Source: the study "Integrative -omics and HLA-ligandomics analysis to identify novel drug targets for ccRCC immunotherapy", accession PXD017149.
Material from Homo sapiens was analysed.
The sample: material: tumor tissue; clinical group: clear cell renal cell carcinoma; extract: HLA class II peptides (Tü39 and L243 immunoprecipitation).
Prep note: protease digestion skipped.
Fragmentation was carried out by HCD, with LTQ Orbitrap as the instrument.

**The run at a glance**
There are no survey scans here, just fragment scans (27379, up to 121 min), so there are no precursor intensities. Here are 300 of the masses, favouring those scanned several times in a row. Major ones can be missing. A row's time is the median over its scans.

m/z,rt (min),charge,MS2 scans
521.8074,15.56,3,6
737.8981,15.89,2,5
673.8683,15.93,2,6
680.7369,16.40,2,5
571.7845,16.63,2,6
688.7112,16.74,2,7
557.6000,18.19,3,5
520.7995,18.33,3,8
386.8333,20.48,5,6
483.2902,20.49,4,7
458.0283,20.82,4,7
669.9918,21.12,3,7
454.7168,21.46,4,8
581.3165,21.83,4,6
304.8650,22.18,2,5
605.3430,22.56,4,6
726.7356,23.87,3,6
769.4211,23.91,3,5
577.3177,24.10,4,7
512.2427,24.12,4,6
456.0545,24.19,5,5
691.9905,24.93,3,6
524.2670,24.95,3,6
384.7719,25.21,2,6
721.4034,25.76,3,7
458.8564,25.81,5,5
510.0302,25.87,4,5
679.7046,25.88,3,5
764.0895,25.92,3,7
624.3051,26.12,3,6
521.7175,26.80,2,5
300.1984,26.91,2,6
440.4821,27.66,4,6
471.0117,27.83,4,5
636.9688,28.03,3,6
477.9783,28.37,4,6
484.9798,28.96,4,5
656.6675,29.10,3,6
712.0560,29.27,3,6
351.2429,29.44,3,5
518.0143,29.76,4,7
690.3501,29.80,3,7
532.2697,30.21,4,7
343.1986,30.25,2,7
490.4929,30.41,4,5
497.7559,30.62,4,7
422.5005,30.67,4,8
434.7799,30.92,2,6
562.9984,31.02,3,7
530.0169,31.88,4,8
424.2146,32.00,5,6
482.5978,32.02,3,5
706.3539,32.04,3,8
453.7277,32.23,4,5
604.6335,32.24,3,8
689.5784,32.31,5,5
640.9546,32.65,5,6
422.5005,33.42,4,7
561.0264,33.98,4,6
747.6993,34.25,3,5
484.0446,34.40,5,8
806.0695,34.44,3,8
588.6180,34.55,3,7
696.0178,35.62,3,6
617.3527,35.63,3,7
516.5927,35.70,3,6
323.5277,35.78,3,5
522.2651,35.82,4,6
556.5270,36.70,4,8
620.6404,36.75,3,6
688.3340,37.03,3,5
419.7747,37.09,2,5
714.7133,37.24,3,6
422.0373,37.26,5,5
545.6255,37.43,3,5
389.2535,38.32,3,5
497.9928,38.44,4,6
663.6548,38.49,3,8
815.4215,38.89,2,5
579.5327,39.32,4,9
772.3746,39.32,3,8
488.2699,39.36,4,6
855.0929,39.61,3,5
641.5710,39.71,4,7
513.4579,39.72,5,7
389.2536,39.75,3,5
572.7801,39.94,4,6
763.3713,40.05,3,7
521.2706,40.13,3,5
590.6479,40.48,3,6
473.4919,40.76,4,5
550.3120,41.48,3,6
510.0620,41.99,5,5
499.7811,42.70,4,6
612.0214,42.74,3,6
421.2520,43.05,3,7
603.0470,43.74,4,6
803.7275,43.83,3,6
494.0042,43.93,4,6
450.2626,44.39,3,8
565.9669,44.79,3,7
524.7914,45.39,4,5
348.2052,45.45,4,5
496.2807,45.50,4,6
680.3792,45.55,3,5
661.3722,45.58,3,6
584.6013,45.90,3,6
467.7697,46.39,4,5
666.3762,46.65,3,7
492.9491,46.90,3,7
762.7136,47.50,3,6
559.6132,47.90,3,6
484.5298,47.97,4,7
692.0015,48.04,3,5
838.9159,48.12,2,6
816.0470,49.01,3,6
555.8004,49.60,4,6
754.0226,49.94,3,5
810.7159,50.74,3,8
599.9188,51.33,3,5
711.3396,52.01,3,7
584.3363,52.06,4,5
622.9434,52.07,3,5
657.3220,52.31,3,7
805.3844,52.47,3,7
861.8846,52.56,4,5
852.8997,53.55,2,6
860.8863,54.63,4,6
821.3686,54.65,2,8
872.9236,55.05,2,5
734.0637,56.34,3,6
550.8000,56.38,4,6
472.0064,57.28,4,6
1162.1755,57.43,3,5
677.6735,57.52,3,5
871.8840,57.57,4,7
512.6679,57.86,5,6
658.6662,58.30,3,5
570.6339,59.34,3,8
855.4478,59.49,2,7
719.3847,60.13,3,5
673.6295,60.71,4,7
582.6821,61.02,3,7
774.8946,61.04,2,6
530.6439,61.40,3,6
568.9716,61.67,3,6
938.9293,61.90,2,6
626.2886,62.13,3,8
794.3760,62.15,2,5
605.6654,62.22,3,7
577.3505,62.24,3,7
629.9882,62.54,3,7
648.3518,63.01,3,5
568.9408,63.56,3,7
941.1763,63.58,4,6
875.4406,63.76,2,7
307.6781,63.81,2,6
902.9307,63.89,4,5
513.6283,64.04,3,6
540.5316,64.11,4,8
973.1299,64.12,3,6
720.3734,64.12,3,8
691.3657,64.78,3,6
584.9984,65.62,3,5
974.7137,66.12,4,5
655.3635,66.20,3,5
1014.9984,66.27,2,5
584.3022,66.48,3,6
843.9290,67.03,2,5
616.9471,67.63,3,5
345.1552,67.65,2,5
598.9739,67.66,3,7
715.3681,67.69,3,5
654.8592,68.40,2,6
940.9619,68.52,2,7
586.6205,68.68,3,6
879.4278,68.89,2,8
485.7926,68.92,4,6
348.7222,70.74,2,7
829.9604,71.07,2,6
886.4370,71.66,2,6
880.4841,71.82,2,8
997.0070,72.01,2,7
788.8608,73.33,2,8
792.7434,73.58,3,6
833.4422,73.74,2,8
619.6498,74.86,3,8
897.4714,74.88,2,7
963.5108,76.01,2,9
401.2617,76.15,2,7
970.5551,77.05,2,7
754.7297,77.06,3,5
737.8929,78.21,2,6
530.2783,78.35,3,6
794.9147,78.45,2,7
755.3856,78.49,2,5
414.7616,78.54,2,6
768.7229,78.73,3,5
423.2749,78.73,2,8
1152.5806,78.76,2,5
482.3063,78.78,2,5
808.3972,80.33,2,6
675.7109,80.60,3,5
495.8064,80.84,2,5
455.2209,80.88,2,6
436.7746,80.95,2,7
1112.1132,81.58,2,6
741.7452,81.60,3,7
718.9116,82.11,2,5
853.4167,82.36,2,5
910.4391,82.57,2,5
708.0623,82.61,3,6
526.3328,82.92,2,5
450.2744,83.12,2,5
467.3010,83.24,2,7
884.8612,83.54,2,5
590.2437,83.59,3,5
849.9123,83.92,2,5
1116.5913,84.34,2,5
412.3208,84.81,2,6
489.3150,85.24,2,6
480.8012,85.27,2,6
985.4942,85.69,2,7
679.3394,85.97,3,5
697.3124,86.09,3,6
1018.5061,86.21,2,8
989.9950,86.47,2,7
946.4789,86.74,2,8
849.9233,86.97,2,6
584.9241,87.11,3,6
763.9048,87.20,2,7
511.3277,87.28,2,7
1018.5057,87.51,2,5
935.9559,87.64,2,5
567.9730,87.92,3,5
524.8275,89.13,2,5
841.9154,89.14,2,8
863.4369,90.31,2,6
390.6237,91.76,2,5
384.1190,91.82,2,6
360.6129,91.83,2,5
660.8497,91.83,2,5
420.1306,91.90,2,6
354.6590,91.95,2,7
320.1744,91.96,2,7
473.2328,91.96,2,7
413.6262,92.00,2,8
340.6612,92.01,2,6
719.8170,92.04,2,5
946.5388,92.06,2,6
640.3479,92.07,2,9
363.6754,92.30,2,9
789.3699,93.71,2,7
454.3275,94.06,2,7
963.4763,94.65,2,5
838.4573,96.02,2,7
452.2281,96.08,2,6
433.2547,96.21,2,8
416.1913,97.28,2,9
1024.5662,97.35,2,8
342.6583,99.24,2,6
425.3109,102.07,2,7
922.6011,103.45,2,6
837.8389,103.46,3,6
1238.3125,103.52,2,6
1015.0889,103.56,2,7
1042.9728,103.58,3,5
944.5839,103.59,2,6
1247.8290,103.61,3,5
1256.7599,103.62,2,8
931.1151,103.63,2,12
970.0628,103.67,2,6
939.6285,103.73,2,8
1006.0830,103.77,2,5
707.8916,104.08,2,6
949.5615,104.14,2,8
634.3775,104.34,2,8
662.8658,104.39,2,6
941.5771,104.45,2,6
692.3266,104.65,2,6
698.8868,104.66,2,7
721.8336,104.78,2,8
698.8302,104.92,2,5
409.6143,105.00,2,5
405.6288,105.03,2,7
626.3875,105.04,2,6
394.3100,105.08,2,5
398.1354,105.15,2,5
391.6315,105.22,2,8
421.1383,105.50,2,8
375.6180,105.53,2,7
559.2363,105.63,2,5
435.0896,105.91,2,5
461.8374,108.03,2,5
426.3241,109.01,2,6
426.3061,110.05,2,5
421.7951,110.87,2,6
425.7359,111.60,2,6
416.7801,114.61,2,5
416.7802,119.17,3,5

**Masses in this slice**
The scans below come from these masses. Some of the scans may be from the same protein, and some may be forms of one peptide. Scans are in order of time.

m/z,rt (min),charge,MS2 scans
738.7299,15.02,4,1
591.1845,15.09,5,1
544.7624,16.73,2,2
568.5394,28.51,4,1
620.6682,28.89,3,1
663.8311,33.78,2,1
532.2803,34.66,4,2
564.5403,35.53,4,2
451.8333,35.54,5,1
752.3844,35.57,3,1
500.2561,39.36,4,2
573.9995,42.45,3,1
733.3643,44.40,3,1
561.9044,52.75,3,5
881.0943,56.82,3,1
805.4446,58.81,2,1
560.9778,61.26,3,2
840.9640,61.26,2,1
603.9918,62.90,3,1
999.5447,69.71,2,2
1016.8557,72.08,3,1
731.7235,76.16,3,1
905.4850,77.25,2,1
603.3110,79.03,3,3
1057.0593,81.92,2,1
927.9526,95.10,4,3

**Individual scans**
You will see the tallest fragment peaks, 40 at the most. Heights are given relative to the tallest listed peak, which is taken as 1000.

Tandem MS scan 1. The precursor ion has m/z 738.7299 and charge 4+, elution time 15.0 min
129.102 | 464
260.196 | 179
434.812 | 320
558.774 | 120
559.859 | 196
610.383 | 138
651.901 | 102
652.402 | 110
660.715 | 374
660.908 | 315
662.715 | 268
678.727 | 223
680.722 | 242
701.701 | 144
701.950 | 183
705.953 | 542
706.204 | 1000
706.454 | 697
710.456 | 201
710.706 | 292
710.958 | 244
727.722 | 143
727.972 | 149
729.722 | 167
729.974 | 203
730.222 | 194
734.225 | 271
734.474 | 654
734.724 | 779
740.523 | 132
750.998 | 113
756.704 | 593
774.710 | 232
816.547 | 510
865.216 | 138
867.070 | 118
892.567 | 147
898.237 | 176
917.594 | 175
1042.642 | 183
Peak identities: 260.196 (y2+) | 434.812 (b7++) | 559.859 (b9++) | 610.383 (b10++) | 651.901 (b11-H2O++) | 652.402 (b11-H2O++ isotope) | 660.908 (b11++) | 734.225 (precursor-H2O++++) | 734.474 (precursor-NH3++++) | 734.724 (precursor-NH3++++ isotope) | 740.523 (b6+) | 816.547 (y13++) | 865.216 (b21+++) | 867.070 (y14++) | 898.237 (b22+++) | 917.594 (y15++) | 1042.642 (y17++)
Candidates, best first: {"AKKRKKKSYTTPKKNKHKRKKVKL": 0.90}

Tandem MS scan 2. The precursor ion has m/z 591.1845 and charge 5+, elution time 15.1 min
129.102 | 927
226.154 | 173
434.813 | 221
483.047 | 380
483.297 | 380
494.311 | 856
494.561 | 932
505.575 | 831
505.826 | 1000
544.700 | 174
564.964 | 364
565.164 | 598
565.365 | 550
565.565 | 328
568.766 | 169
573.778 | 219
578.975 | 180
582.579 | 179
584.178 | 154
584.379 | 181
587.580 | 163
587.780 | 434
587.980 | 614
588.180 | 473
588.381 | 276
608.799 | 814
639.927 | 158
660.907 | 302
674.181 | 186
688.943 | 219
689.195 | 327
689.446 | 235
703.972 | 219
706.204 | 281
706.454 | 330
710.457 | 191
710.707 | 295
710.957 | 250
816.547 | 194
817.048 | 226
Same neutral mass as scan 1, at another charge and at about the same time. Shared peaks include that scan's b7++, b11++ and y13++.
Peak identities: 434.813 (b7++) | 544.700 (y13+++) | 587.580 (precursor-H2O^5) | 587.780 (precursor-NH3^5) | 587.980 (precursor-NH3^5 isotope) | 588.180 (precursor-NH3^5 2nd isotope) | 588.381 (precursor-NH3^5 3rd isotope) | 639.927 (y10++) | 660.907 (b11++) | 703.972 (y11++) | 816.547 (y13++) | 817.048 (y13++ isotope)
Candidates, best first: {"AKKRKKKSYTTPKKNKHKRKKVKL": 0.60, "another sequence or form": 0.40}

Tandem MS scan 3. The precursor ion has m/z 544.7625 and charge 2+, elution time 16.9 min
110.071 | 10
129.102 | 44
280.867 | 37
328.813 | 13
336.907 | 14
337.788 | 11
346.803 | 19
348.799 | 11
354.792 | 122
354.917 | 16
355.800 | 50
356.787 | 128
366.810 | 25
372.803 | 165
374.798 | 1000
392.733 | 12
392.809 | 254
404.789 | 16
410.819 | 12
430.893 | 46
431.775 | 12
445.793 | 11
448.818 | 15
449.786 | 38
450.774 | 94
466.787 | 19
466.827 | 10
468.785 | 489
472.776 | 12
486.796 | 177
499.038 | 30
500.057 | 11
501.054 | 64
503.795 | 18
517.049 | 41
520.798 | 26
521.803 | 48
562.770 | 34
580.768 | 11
Peak identities: -
Candidates, best first: none found

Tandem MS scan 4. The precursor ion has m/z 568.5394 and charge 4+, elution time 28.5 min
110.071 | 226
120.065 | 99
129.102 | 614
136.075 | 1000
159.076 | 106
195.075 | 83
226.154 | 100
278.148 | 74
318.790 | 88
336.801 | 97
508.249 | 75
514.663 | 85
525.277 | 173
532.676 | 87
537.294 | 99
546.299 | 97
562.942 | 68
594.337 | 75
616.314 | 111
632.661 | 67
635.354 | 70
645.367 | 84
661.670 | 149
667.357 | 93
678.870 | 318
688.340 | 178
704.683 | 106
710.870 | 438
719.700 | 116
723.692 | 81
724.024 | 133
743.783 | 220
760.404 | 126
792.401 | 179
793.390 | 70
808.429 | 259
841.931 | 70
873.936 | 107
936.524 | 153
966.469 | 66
Peak identities: 110.071 (immonium H) | 136.075 (immonium Y) | 195.075 (b2-NH3+) | 226.154 (int(PK)) | 508.249 (b5-NH3+) | 525.277 (b5+) | 537.294 (y8++) | 546.299 (y4+) | 635.354 (y10-CH4SO++) | 645.367 (y5+) | 667.357 (y10++) | 678.870 (y11-CH4SO++) | 688.340 (b6+) | 710.870 (y11++) | 719.700 (y17+++) | 760.404 (y12-CH4SO++) | 792.401 (y12++) | 808.429 (y6+) | 841.931 (y13-CH4SO++) | 873.936 (y13++) | 936.524 (y7+) | 966.469 (y15++)
Candidates, best first: {"NPKGQYYSM[+15.9949]LHKYVNRKE": 0.99}

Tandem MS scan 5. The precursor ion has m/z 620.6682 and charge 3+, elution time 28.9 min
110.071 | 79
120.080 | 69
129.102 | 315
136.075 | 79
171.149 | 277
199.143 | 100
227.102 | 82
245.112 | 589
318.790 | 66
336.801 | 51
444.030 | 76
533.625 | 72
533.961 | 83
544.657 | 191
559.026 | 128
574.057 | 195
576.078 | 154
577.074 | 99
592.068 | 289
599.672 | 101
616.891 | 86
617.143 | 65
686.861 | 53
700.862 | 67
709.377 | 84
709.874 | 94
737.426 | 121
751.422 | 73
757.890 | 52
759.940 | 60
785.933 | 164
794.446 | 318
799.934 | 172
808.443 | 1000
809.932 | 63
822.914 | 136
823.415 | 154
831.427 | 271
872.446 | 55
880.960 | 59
Peak identities: 120.080 (immonium F) | 171.149 (a2+) | 199.143 (b2+) | 227.102 (y2-H2O+) | 245.112 (y2+) | 751.422 (b13++) | 757.890 (y13++) | 799.934 (b14-NH3++) | 808.443 (b14++) | 822.914 (y14-NH3++) | 823.415 (y14-NH3++ isotope) | 831.427 (y14++) | 872.446 (y15-NH3++) | 880.960 (y15++)
Candidates, best first: {"VVFVTRKNRQVCANPE": 0.90}

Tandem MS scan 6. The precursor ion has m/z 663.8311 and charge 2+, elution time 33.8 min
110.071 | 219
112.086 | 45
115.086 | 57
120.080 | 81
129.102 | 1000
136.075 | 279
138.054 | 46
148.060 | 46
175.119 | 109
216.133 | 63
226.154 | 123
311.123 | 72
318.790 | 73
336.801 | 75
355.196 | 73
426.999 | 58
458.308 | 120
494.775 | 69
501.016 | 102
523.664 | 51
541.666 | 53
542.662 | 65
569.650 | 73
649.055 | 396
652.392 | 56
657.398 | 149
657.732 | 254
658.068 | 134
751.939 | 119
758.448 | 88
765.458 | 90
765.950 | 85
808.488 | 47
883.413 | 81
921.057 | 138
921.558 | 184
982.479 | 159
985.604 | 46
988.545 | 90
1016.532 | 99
Peak identities: 226.154 (b2+) | 355.196 (b3+) | 883.413 (b8+)
Candidates, best first: {"KPETPQDSSGLAP": 0.30, "another sequence or form": 0.70}

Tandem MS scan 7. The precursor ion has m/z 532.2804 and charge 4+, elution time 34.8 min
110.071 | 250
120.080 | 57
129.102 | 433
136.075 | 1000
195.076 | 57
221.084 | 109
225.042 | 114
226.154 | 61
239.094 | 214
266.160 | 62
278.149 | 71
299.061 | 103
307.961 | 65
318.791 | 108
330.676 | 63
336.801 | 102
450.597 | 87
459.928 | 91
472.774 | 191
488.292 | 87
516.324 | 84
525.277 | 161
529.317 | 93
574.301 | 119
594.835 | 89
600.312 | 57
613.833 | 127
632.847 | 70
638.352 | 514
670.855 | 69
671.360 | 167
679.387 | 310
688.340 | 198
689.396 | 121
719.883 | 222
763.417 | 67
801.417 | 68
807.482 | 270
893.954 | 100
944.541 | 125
Against scan 4, this peptide measures about 145.04 Da lighter. Recurring here: scan 4's b5+ and b6+. Shifted by that mass, divided by the ion's charge: that scan's y10++ to 594.835 (y9++ here), y11++ to 638.352 (y10++ here), y12++ to 719.883 (y11++ here), y13++ to 801.417 (y12++ here), y15++ to 893.954 (y14++ here).
Peak identities: 110.071 (immonium H) | 129.102 (y1-H2O+) | 136.075 (immonium Y) | 195.076 (b2-NH3+) | 226.154 (int(PK)) | 266.160 (int(HK)) | 472.774 (y7++) | 516.324 (y4+) | 525.277 (b5+) | 529.317 (y8++) | 574.301 (int(PKGQY)) | 594.835 (y9++) | 638.352 (y10++) | 671.360 (y16+++) | 679.387 (y5+) | 688.340 (b6+) | 719.883 (y11++) | 801.417 (y12++) | 807.482 (y6+) | 893.954 (y14++) | 944.541 (y7+)
Candidates, best first: {"NPKGQYYSMLHKYVNRK": 0.99}

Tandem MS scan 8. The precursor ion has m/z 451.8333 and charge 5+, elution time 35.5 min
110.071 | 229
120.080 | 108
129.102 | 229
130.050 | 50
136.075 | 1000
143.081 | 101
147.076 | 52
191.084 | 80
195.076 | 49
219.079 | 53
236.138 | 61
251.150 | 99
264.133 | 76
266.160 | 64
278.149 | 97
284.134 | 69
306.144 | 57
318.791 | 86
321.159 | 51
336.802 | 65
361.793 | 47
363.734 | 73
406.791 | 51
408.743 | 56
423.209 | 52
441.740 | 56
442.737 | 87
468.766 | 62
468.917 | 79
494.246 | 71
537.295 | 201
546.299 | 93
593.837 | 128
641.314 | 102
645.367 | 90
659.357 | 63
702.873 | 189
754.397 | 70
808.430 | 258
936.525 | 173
Relative to scan 4, this peptide measures about 16.00 Da lighter. Recurring here: that scan's y4+, y5+, y6+, y7+ and y8++. Shifted by that mass, divided by the ion's charge: that scan's y10++ to 659.357, y11++ to 702.873.
Peak identities: 110.071 (immonium H) | 130.050 (y1-H2O+) | 136.075 (immonium Y) | 191.084 (int(SM-CO)) | 195.076 (b2-NH3+) | 219.079 (int(SM)) | 251.150 (int(LH)) | 266.160 (int(HK)) | 468.766 (y7++) | 468.917 (y11+++) | 537.295 (y8++) | 546.299 (y4+) | 593.837 (y9++) | 645.367 (y5+) | 659.357 (y10++) | 702.873 (y11++) | 808.430 (y6+) | 936.525 (y7+)
Candidates, best first: {"NPKGQYYSMLHKYVNRKE": 0.90}
Probably mixed in: ERHAFILQDTKALHQ/4 at m/z 452.50, with 147.076 (y1+) | 284.134 (y2+) | 423.209 (b3+) | 494.246 (b4+) | 641.314 (b5+) | 754.397 (b6+)

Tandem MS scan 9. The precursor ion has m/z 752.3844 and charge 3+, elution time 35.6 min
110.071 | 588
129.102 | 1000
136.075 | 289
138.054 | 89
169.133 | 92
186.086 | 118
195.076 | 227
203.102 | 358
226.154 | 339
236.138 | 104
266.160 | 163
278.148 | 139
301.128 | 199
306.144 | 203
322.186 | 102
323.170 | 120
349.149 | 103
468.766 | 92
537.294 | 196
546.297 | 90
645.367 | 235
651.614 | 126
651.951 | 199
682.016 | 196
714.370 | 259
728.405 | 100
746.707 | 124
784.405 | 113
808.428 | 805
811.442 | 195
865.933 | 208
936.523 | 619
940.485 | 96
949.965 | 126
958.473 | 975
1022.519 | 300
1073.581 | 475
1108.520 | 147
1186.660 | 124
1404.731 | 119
Same neutral mass as scan 8, at another charge and at about the same time. Shared peaks include scan 8's y4+, y5+, y6+, y7+, y7++ and y8++.
Peak identities: 110.071 (immonium H) | 136.075 (immonium Y) | 186.086 (int(GQ)) | 195.076 (b2-NH3+) | 226.154 (int(PK)) | 266.160 (int(HK)) | 322.186 (b3-H2O+) | 323.170 (b3-NH3+) | 349.149 (int(GQY)) | 468.766 (y7++) | 537.294 (y8++) | 546.297 (y4+) | 645.367 (y5+) | 682.016 (y16+++) | 714.370 (y17+++) | 746.707 (precursor-NH3+++) | 784.405 (y12++) | 808.428 (y6+) | 865.933 (y13++) | 936.523 (y7+) | 949.965 (y15-NH3++) | 958.473 (y15++) | 1022.519 (y16++) | 1073.581 (y8+) | 1186.660 (y9+) | 1404.731 (y11+)
Candidates, best first: {"NPKGQYYSMLHKYVNRKE": 0.99}

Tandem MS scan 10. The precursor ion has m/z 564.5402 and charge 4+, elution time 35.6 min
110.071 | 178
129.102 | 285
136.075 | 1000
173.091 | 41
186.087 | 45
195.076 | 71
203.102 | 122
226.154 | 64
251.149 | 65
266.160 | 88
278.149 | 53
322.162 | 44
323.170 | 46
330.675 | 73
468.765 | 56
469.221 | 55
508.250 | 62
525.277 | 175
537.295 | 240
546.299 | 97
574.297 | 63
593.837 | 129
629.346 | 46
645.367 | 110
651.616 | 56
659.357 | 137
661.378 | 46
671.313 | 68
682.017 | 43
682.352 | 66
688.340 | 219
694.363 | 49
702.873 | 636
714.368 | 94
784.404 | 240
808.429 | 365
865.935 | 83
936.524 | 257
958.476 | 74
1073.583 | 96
The same neutral mass as scan 9, at another charge and at about the same time. Shared peaks include that scan's y7++, y8+, y8++, y12++, y13++, y15++, y16+++ and y17+++.
Peak identities: 110.071 (immonium H) | 136.075 (immonium Y) | 186.087 (int(GQ)) | 195.076 (b2-NH3+) | 226.154 (int(PK)) | 251.149 (int(LH)) | 266.160 (int(HK)) | 323.170 (b3-NH3+) | 468.765 (y7++) | 469.221 (int(SMLH)) | 508.250 (b5-NH3+) | 525.277 (b5+) | 537.295 (y8++) | 546.299 (y4+) | 574.297 (int(PKGQY)) | 593.837 (y9++) | 645.367 (y5+) | 659.357 (y10++) | 671.313 (b6-NH3+) | 682.017 (y16+++) | 682.352 (y16+++ isotope) | 688.340 (b6+) | 694.363 (y11-NH3++) | 702.873 (y11++) | 714.368 (y17+++) | 784.404 (y12++) | 808.429 (y6+) | 865.935 (y13++) | 936.524 (y7+) | 958.476 (y15++) | 1073.583 (y8+)
Candidates, best first: {"NPKGQYYSMLHKYVNRKE": 0.99}

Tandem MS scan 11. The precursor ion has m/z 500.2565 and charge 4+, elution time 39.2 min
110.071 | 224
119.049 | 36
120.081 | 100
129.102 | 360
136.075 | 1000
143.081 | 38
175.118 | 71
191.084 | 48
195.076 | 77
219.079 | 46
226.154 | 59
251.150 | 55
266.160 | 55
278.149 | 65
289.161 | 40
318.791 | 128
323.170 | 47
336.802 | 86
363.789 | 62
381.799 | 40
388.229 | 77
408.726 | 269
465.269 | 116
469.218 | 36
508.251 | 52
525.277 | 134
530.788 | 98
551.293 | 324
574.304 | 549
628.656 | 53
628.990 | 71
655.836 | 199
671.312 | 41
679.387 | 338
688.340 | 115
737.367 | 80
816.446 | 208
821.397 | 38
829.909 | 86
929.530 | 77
Against scan 7, the neutral mass is about 128.10 Da lighter. The peaks in common include scan 7's b5+ and b6+. Moved by the same mass, divided by the ion's charge: scan 7's y4+ to 388.229 (y3+ here), y5+ to 551.293 (y4+ here), y6+ to 679.387 (y5+ here), y7+ to 816.446 (y6+ here), y7++ to 408.726 (y6++ here).
Peak identities: 110.071 (immonium H) | 136.075 (immonium Y) | 175.118 (y1+) | 191.084 (int(SM-CO)) | 195.076 (b2-NH3+) | 219.079 (int(SM)) | 226.154 (int(PK)) | 251.150 (int(LH)) | 266.160 (int(HK)) | 289.161 (y2+) | 323.170 (b3-NH3+) | 388.229 (y3+) | 408.726 (y6++) | 465.269 (y7++) | 469.218 (int(SMLH)) | 508.251 (b5-NH3+) | 525.277 (b5+) | 530.788 (y8++) | 551.293 (y4+) | 574.304 (y9++) | 628.656 (y15+++) | 628.990 (y15+++ isotope) | 655.836 (y10++) | 671.312 (b6-NH3+) | 679.387 (y5+) | 688.340 (b6+) | 737.367 (y11++) | 816.446 (y6+) | 821.397 (y13-NH3++) | 829.909 (y13++) | 929.530 (y7+)
Candidates, best first: {"NPKGQYYSMLHKYVNR": 0.99}

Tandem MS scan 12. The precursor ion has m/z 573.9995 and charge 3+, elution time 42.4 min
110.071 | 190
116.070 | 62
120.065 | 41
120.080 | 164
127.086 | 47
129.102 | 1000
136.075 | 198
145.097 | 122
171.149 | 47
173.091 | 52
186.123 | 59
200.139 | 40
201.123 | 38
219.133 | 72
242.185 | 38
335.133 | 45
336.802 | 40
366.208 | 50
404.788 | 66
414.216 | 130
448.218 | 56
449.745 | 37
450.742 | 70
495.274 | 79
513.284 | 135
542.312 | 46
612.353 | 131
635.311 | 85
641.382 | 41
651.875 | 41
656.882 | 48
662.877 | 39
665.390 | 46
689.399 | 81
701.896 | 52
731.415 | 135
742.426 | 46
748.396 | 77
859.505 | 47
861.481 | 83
Peak identities: 120.065 (y1+) | 136.075 (immonium Y) | 145.097 (a2+) | 173.091 (b2+) | 201.123 (y2-H2O+) | 219.133 (y2+) | 335.133 (int(GYN)) | 366.208 (y7++) | 414.216 (int(KPMG)) | 448.218 (int(GYNL)) | 513.284 (int(PMGKV)) | 612.353 (int(PMGKVV)) | 635.311 (b6+) | 701.896 (b13++) | 731.415 (y7+) | 742.426 (b14-H2O++) | 748.396 (b7+) | 859.505 (y8+) | 861.481 (b8+)
Candidates, best first: {"TAKGYNLLKPMGKVVT": 0.99}

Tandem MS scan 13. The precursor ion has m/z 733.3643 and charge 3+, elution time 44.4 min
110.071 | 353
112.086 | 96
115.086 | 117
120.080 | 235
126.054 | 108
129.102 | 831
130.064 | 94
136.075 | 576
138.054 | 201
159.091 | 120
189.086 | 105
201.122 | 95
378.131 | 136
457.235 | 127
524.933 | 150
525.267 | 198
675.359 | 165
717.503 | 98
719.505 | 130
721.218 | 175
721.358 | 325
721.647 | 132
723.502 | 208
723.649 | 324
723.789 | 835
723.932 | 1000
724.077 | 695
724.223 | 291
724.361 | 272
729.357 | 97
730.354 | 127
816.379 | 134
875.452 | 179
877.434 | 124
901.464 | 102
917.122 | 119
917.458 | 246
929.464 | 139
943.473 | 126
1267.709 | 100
Peak identities: 120.080 (immonium F) | 159.091 (immonium W) | 201.122 (b2+) | 721.358 (y6+) | 730.354 (b14-H2O++) | 901.464 (b8+) | 917.458 (b17++)
Candidates, best first: {"TVWSEIGKGFLDGSLDKNMT": 0.60, "another sequence or form": 0.40}

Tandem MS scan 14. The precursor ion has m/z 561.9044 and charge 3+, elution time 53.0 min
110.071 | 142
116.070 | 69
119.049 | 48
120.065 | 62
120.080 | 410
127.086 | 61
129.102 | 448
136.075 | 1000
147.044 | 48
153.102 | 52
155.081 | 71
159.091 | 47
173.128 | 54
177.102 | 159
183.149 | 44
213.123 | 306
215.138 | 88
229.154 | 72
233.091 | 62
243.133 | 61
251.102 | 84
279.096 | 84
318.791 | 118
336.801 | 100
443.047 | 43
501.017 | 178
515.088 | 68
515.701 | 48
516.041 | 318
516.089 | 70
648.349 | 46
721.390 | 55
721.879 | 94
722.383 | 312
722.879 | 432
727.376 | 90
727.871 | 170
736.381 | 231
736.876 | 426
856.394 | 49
Peak identities: -
Candidates, best first: no confident match

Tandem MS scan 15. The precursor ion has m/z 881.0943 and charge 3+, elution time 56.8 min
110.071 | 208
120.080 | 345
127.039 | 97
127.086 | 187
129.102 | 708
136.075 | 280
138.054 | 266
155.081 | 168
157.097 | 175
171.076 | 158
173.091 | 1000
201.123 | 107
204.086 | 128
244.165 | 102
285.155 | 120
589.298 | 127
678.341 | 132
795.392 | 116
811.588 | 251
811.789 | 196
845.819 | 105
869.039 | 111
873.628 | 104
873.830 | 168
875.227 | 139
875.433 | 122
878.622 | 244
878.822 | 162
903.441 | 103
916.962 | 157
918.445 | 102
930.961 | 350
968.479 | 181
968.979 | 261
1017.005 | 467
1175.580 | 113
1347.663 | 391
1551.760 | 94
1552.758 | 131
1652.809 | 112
Peak identities: -
Candidates, best first: unknown

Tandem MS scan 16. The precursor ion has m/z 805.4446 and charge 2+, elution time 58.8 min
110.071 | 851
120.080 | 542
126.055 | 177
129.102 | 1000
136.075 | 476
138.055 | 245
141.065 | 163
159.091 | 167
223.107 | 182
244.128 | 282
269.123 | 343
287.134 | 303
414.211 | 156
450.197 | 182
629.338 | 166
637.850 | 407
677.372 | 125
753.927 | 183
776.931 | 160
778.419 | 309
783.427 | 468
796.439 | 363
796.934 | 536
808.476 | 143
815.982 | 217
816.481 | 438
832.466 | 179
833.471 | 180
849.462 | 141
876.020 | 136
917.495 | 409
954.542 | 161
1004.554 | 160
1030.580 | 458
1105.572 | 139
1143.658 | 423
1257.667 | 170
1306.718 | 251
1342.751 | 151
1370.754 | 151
Peak identities: 120.080 (immonium F) | 136.075 (immonium Y) | 141.065 (b2-H2O+) | 223.107 (y2+) | 269.123 (b3-H2O+) | 287.134 (b3+) | 450.197 (b4+) | 629.338 (b11-NH3++) | 637.850 (b11++) | 677.372 (y6+) | 776.931 (y13++) | 778.419 (y7+) | 796.439 (precursor-H2O++) | 796.934 (precursor-NH3++) | 832.466 (b7+) | 833.471 (b7+ isotope) | 917.495 (y8-NH3+) | 1004.554 (b9+) | 1030.580 (y9-NH3+) | 1143.658 (y10-NH3+) | 1257.667 (b11-NH3+) | 1306.718 (y11-NH3+) | 1370.754 (b12-NH3+)
Candidates, best first: {"GTQYLLRTANRLFG": 0.99}

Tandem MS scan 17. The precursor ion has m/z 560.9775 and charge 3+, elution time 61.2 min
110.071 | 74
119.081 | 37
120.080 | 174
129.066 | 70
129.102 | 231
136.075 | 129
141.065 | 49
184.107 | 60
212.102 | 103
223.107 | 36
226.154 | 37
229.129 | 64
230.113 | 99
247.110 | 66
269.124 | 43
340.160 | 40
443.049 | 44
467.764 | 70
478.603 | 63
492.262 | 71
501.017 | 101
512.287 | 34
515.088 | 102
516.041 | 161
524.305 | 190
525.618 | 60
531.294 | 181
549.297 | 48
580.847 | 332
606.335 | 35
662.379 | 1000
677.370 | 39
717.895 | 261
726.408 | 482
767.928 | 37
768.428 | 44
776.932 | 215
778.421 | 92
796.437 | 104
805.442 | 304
Relative to scan 16, the neutral mass is about 71.04 Da heavier. The peaks in common include scan 16's y2+, y6+, y7+ and y13++.
Peak identities: 120.080 (immonium F) | 129.066 (b2+) | 136.075 (immonium Y) | 212.102 (b3-H2O+) | 223.107 (y2+) | 230.113 (b3+) | 340.160 (b4-H2O+) | 467.764 (y8++) | 524.305 (y9++) | 580.847 (y10++) | 606.335 (y5+) | 662.379 (y11++) | 677.370 (y6+) | 717.895 (y12-NH3++) | 726.408 (y12++) | 767.928 (y13-H2O++) | 768.428 (y13-H2O++ isotope) | 776.932 (y13++) | 778.421 (y7+) | 796.437 (y14-H2O++) | 805.442 (y14++)
Candidates, best first: {"AGTQYLLRTANRLFG": 0.99}

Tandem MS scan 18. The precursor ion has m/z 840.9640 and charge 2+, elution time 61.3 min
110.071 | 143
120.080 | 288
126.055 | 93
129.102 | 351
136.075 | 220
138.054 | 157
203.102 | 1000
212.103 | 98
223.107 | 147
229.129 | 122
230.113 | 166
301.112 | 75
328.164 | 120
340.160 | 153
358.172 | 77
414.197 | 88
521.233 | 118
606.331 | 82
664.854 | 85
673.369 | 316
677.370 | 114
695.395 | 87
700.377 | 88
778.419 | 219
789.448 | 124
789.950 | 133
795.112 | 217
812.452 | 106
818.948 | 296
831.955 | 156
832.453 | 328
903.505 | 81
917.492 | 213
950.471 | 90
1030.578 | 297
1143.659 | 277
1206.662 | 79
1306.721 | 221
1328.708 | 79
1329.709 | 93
The same neutral mass as scan 17, at another charge and at about the same time. The peaks in common include scan 17's b3+, y2+, y5+, y6+ and y7+.
Peak identities: 120.080 (immonium F) | 136.075 (immonium Y) | 212.103 (b3-H2O+) | 223.107 (y2+) | 230.113 (b3+) | 340.160 (b4-H2O+) | 358.172 (b4+) | 521.233 (b5+) | 606.331 (y5+) | 664.854 (b12-NH3++) | 673.369 (b12++) | 677.370 (y6+) | 778.419 (y7+) | 831.955 (precursor-H2O++) | 832.453 (precursor-NH3++) | 903.505 (b8+) | 917.492 (y8-NH3+) | 1030.578 (y9-NH3+) | 1143.659 (y10-NH3+) | 1306.721 (y11-NH3+) | 1328.708 (b12-NH3+) | 1329.709 (b12-NH3+ isotope)
Candidates, best first: {"AGTQYLLRTANRLFG": 0.99}

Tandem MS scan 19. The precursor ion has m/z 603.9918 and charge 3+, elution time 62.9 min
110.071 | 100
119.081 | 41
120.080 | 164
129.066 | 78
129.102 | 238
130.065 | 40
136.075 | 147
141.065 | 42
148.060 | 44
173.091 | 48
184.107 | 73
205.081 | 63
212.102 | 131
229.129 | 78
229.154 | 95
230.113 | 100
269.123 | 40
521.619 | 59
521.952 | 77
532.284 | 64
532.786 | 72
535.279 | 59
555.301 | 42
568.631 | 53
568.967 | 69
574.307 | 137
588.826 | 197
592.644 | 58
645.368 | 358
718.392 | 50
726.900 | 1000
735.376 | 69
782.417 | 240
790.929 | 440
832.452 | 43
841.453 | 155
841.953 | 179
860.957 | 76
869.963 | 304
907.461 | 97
Against scan 18, this peptide measures about 129.04 Da heavier. Recurring here: that scan's b3+. Shifted by that mass: scan 18's y5+ to 735.376 (y6+ here), y7+ to 907.461 (y8+ here).
Peak identities: 120.080 (immonium F) | 129.066 (b2+) | 136.075 (immonium Y) | 148.060 (y1+) | 173.091 (int(TA)) | 205.081 (y2+) | 212.102 (b3-H2O+) | 230.113 (b3+) | 532.284 (y9++) | 532.786 (y9++ isotope) | 588.826 (y10++) | 645.368 (y11++) | 718.392 (y12-NH3++) | 726.900 (y12++) | 735.376 (y6+) | 782.417 (y13-NH3++) | 790.929 (y13++) | 832.452 (y14-H2O++) | 841.453 (y14++) | 841.953 (y14++ isotope) | 860.957 (y15-H2O++) | 869.963 (y15++) | 907.461 (y8+)
Candidates, best first: {"AGTQYLLRTANRLFGE": 0.99}

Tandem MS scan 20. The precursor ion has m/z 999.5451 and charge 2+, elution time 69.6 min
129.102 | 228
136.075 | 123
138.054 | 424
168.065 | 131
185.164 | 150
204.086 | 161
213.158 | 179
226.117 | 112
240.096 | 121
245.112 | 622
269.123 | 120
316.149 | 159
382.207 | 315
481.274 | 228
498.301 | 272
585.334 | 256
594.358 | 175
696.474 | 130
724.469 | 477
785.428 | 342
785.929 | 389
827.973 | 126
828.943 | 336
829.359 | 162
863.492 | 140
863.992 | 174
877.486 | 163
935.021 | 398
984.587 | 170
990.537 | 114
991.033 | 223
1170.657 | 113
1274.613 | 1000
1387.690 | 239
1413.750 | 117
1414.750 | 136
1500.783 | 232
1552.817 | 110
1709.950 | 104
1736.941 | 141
Peak identities: 136.075 (immonium Y) | 185.164 (a2+) | 213.158 (b2+) | 245.112 (y2+) | 316.149 (y3+) | 481.274 (b4-NH3+) | 498.301 (b4+) | 585.334 (y5+) | 594.358 (b5-NH3+) | 696.474 (a6+) | 724.469 (b6+) | 785.428 (b12++) | 785.929 (b12++ isotope) | 828.943 (y13++) | 877.486 (b14++) | 984.587 (b8+) | 990.537 (precursor-H2O++) | 991.033 (precursor-NH3++) | 1170.657 (b9+) | 1274.613 (y10+) | 1387.690 (y11+) | 1413.750 (b11+) | 1414.750 (b11+ isotope) | 1500.783 (y12+) | 1552.817 (b12-NH3+) | 1736.941 (b14-NH3+)
Candidates, best first: {"VLERLLPYWNERIAPE": 0.99}

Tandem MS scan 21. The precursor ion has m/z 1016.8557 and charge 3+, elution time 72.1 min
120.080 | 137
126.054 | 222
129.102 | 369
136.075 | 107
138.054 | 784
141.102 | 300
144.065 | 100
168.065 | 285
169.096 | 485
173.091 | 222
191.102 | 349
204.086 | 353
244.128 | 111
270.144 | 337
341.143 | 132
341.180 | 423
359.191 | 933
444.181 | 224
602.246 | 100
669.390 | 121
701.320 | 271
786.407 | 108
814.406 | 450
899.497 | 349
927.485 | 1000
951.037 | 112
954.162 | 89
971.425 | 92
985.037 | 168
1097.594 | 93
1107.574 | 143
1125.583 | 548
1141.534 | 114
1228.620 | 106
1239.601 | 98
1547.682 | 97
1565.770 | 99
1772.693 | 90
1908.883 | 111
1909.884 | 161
Peak identities: -
Candidates, best first: no reliable match

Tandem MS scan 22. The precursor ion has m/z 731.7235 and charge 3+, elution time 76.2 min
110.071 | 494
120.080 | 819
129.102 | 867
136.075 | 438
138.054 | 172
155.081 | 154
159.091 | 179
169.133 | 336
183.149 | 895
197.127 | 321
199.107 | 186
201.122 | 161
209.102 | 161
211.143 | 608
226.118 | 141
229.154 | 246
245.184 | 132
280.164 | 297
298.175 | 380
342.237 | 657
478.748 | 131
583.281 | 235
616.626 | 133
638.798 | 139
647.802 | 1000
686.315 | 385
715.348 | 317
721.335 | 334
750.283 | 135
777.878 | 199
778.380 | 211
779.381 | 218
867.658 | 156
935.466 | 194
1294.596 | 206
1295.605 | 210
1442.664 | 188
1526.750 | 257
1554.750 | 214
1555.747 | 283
Peak identities: 110.071 (immonium H) | 120.080 (immonium F) | 209.102 (b2+) | 245.184 (y2+) | 280.164 (int(PVT-H2O)) | 298.175 (int(PVT)) | 342.237 (y3+) | 583.281 (b11++) | 638.798 (b12-H2O++) | 647.802 (b12++) | 721.335 (b13++) | 777.878 (b14++) | 778.380 (b14++ isotope) | 935.466 (b9+) | 1294.596 (b12+) | 1295.605 (b12+ isotope) | 1526.750 (a14+) | 1554.750 (b14+) | 1555.747 (b14+ isotope)
Candidates, best first: {"AHGERAELATEEFLPVTPIL": 0.90}

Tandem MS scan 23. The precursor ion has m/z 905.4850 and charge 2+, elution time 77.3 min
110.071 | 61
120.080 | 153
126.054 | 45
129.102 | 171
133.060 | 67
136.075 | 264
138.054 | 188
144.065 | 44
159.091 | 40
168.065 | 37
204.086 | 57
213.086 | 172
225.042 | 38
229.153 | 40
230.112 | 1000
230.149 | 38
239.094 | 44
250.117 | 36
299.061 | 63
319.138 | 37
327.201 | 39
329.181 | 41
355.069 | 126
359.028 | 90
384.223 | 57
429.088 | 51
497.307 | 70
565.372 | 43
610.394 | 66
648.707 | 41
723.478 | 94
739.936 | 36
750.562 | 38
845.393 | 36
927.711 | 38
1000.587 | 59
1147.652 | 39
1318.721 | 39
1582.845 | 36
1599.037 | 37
Peak identities: 120.080 (immonium F) | 133.060 (y1+) | 136.075 (immonium Y) | 213.086 (y2-NH3+) | 230.112 (y2+) | 230.149 (int(TK)) | 319.138 (int(FGN)) | 327.201 (int(PTK)) | 329.181 (y3+) | 384.223 (b4+) | 497.307 (b5+) | 610.394 (b6+) | 723.478 (b7+) | 1000.587 (b9+) | 1147.652 (b10+) | 1318.721 (b12+)
Candidates, best first: {"GPTKILLNYFGNYVPN": 0.99}

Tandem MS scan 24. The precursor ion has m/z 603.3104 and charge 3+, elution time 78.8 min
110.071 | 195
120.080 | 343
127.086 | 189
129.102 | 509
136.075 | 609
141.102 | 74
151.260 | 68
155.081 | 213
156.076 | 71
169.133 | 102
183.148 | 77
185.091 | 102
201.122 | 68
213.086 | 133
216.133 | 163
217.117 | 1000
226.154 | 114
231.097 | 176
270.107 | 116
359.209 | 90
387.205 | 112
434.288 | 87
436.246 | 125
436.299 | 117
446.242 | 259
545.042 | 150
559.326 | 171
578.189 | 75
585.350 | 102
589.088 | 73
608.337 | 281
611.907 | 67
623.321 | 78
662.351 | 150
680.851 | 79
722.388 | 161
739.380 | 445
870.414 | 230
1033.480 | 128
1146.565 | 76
Peak identities: 127.086 (int(GP-CO)) | 136.075 (immonium Y) | 155.081 (int(GP)) | 185.091 (a2+) | 201.122 (int(IS)) | 213.086 (b2+) | 216.133 (int(SK)) | 217.117 (y2+) | 226.154 (int(PK)) | 359.209 (int(KMV)) | 446.242 (int(SKMV)) | 608.337 (b6+) | 662.351 (y6+) | 739.380 (b7+) | 870.414 (b8+) | 1033.480 (b9+) | 1146.565 (b10+)
Candidates, best first: {"DPKGPLMMYISKMVPT": 0.90}

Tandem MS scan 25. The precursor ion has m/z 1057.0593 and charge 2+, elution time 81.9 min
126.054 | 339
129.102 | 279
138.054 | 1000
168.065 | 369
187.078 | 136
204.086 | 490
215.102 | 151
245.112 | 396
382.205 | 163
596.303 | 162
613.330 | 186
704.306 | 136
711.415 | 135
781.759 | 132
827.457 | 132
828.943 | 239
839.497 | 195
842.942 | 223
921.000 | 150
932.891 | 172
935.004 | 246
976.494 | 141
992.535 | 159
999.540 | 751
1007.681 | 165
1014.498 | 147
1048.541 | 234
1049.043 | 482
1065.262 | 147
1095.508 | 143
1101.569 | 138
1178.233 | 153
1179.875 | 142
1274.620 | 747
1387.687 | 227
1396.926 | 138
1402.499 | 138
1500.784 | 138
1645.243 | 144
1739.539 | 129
Compared with scan 20, this peptide measures about 115.03 Da heavier. The peaks in common include that scan's y2+, y10+, y11+, y12+ and y13++. Shifted by that mass, divided by the ion's charge: scan 20's b4+ to 613.330 (b5+ here), b6+ to 839.497 (b7+ here), b12++ to 842.942 (b13++ here), b14++ to 935.004 (b15++ here).
Peak identities: 215.102 (b2+) | 245.112 (y2+) | 596.303 (b5-NH3+) | 613.330 (b5+) | 828.943 (y13++) | 839.497 (b7+) | 842.942 (b13++) | 935.004 (b15++) | 999.540 (y16++) | 1014.498 (y8+) | 1048.541 (precursor-NH3++) | 1049.043 (precursor-NH3++ isotope) | 1274.620 (y10+) | 1387.687 (y11+) | 1500.784 (y12+)
Candidates, best first: {"DVLERLLPYWNERIAPE": 0.99}

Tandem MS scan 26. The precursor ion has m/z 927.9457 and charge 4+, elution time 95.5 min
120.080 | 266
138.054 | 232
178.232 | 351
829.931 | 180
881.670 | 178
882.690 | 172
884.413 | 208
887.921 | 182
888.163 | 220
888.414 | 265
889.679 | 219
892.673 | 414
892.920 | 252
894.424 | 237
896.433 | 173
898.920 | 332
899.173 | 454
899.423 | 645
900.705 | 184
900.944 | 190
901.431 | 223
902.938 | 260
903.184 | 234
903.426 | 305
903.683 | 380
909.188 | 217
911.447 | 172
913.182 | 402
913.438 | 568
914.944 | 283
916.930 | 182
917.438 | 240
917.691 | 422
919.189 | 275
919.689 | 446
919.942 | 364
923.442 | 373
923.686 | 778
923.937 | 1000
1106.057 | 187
Peak identities: -
Candidates, best first: none found

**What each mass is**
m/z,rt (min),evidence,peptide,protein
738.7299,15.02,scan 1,AKKRKKKSYTTPKKNKHKRKKVKL,RPS27A
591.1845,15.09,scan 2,AKKRKKKSYTTPKKNKHKRKKVKL (uncertain),"RPS27A, if the peptide is right"
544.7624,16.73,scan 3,unknown,-
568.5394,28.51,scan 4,NPKGQYYSM[+15.9949]LHKYVNRKE,CALHM6
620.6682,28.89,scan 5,VVFVTRKNRQVCANPE,CCL5
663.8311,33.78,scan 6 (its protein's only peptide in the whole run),KPETPQDSSGLAP (only a guess),"WASHC2A (or a close relative), if the peptide is right (rests on one peptide)"
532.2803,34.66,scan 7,NPKGQYYSMLHKYVNRK,CALHM6
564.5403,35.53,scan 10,NPKGQYYSMLHKYVNRKE,CALHM6
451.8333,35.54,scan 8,NPKGQYYSMLHKYVNRKE,CALHM6
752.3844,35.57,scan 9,NPKGQYYSMLHKYVNRKE,CALHM6
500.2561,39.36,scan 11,NPKGQYYSMLHKYVNR,CALHM6
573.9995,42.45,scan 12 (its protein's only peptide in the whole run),TAKGYNLLKPMGKVVT,VAT1 (rests on one peptide)
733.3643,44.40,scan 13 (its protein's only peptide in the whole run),TVWSEIGKGFLDGSLDKNMT (uncertain),"CYP20A1, if the peptide is right (rests on one peptide)"
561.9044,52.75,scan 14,unknown,-
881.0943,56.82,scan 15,unknown,-
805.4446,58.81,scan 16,GTQYLLRTANRLFG,SERPINB9 (or a close relative)
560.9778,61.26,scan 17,AGTQYLLRTANRLFG,SERPINB9
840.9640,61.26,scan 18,AGTQYLLRTANRLFG,SERPINB9
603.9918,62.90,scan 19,AGTQYLLRTANRLFGE,SERPINB9
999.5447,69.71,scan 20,VLERLLPYWNERIAPE,BPGM
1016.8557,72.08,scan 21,unknown,-
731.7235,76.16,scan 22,AHGERAELATEEFLPVTPIL,PSMD2
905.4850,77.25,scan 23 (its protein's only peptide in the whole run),GPTKILLNYFGNYVPN,PLOD2 (rests on one peptide)
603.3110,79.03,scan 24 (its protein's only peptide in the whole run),DPKGPLMMYISKMVPT,EEF2 (rests on one peptide)
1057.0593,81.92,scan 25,DVLERLLPYWNERIAPE,BPGM
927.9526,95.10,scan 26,unknown,-

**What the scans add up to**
- Scans 4, 7, 8, 9, 10 and 11: 3 peptides of Calcium homeostasis modulator protein 6 (CALHM6, Q5R3K3). These scans cover residues 267-284 of its 315 residues.
- Scans 16, 17, 18 and 19: 3 peptides of Serpin B9 (SERPINB9, P50453). These scans cover residues 80-95 of its 376 residues. 1 of the peptides could also come from a close relative.
- Scans 20 and 25: 2 peptides of Bisphosphoglycerate mutase (BPGM, P07738). These scans cover residues 160-176 of its 259 residues.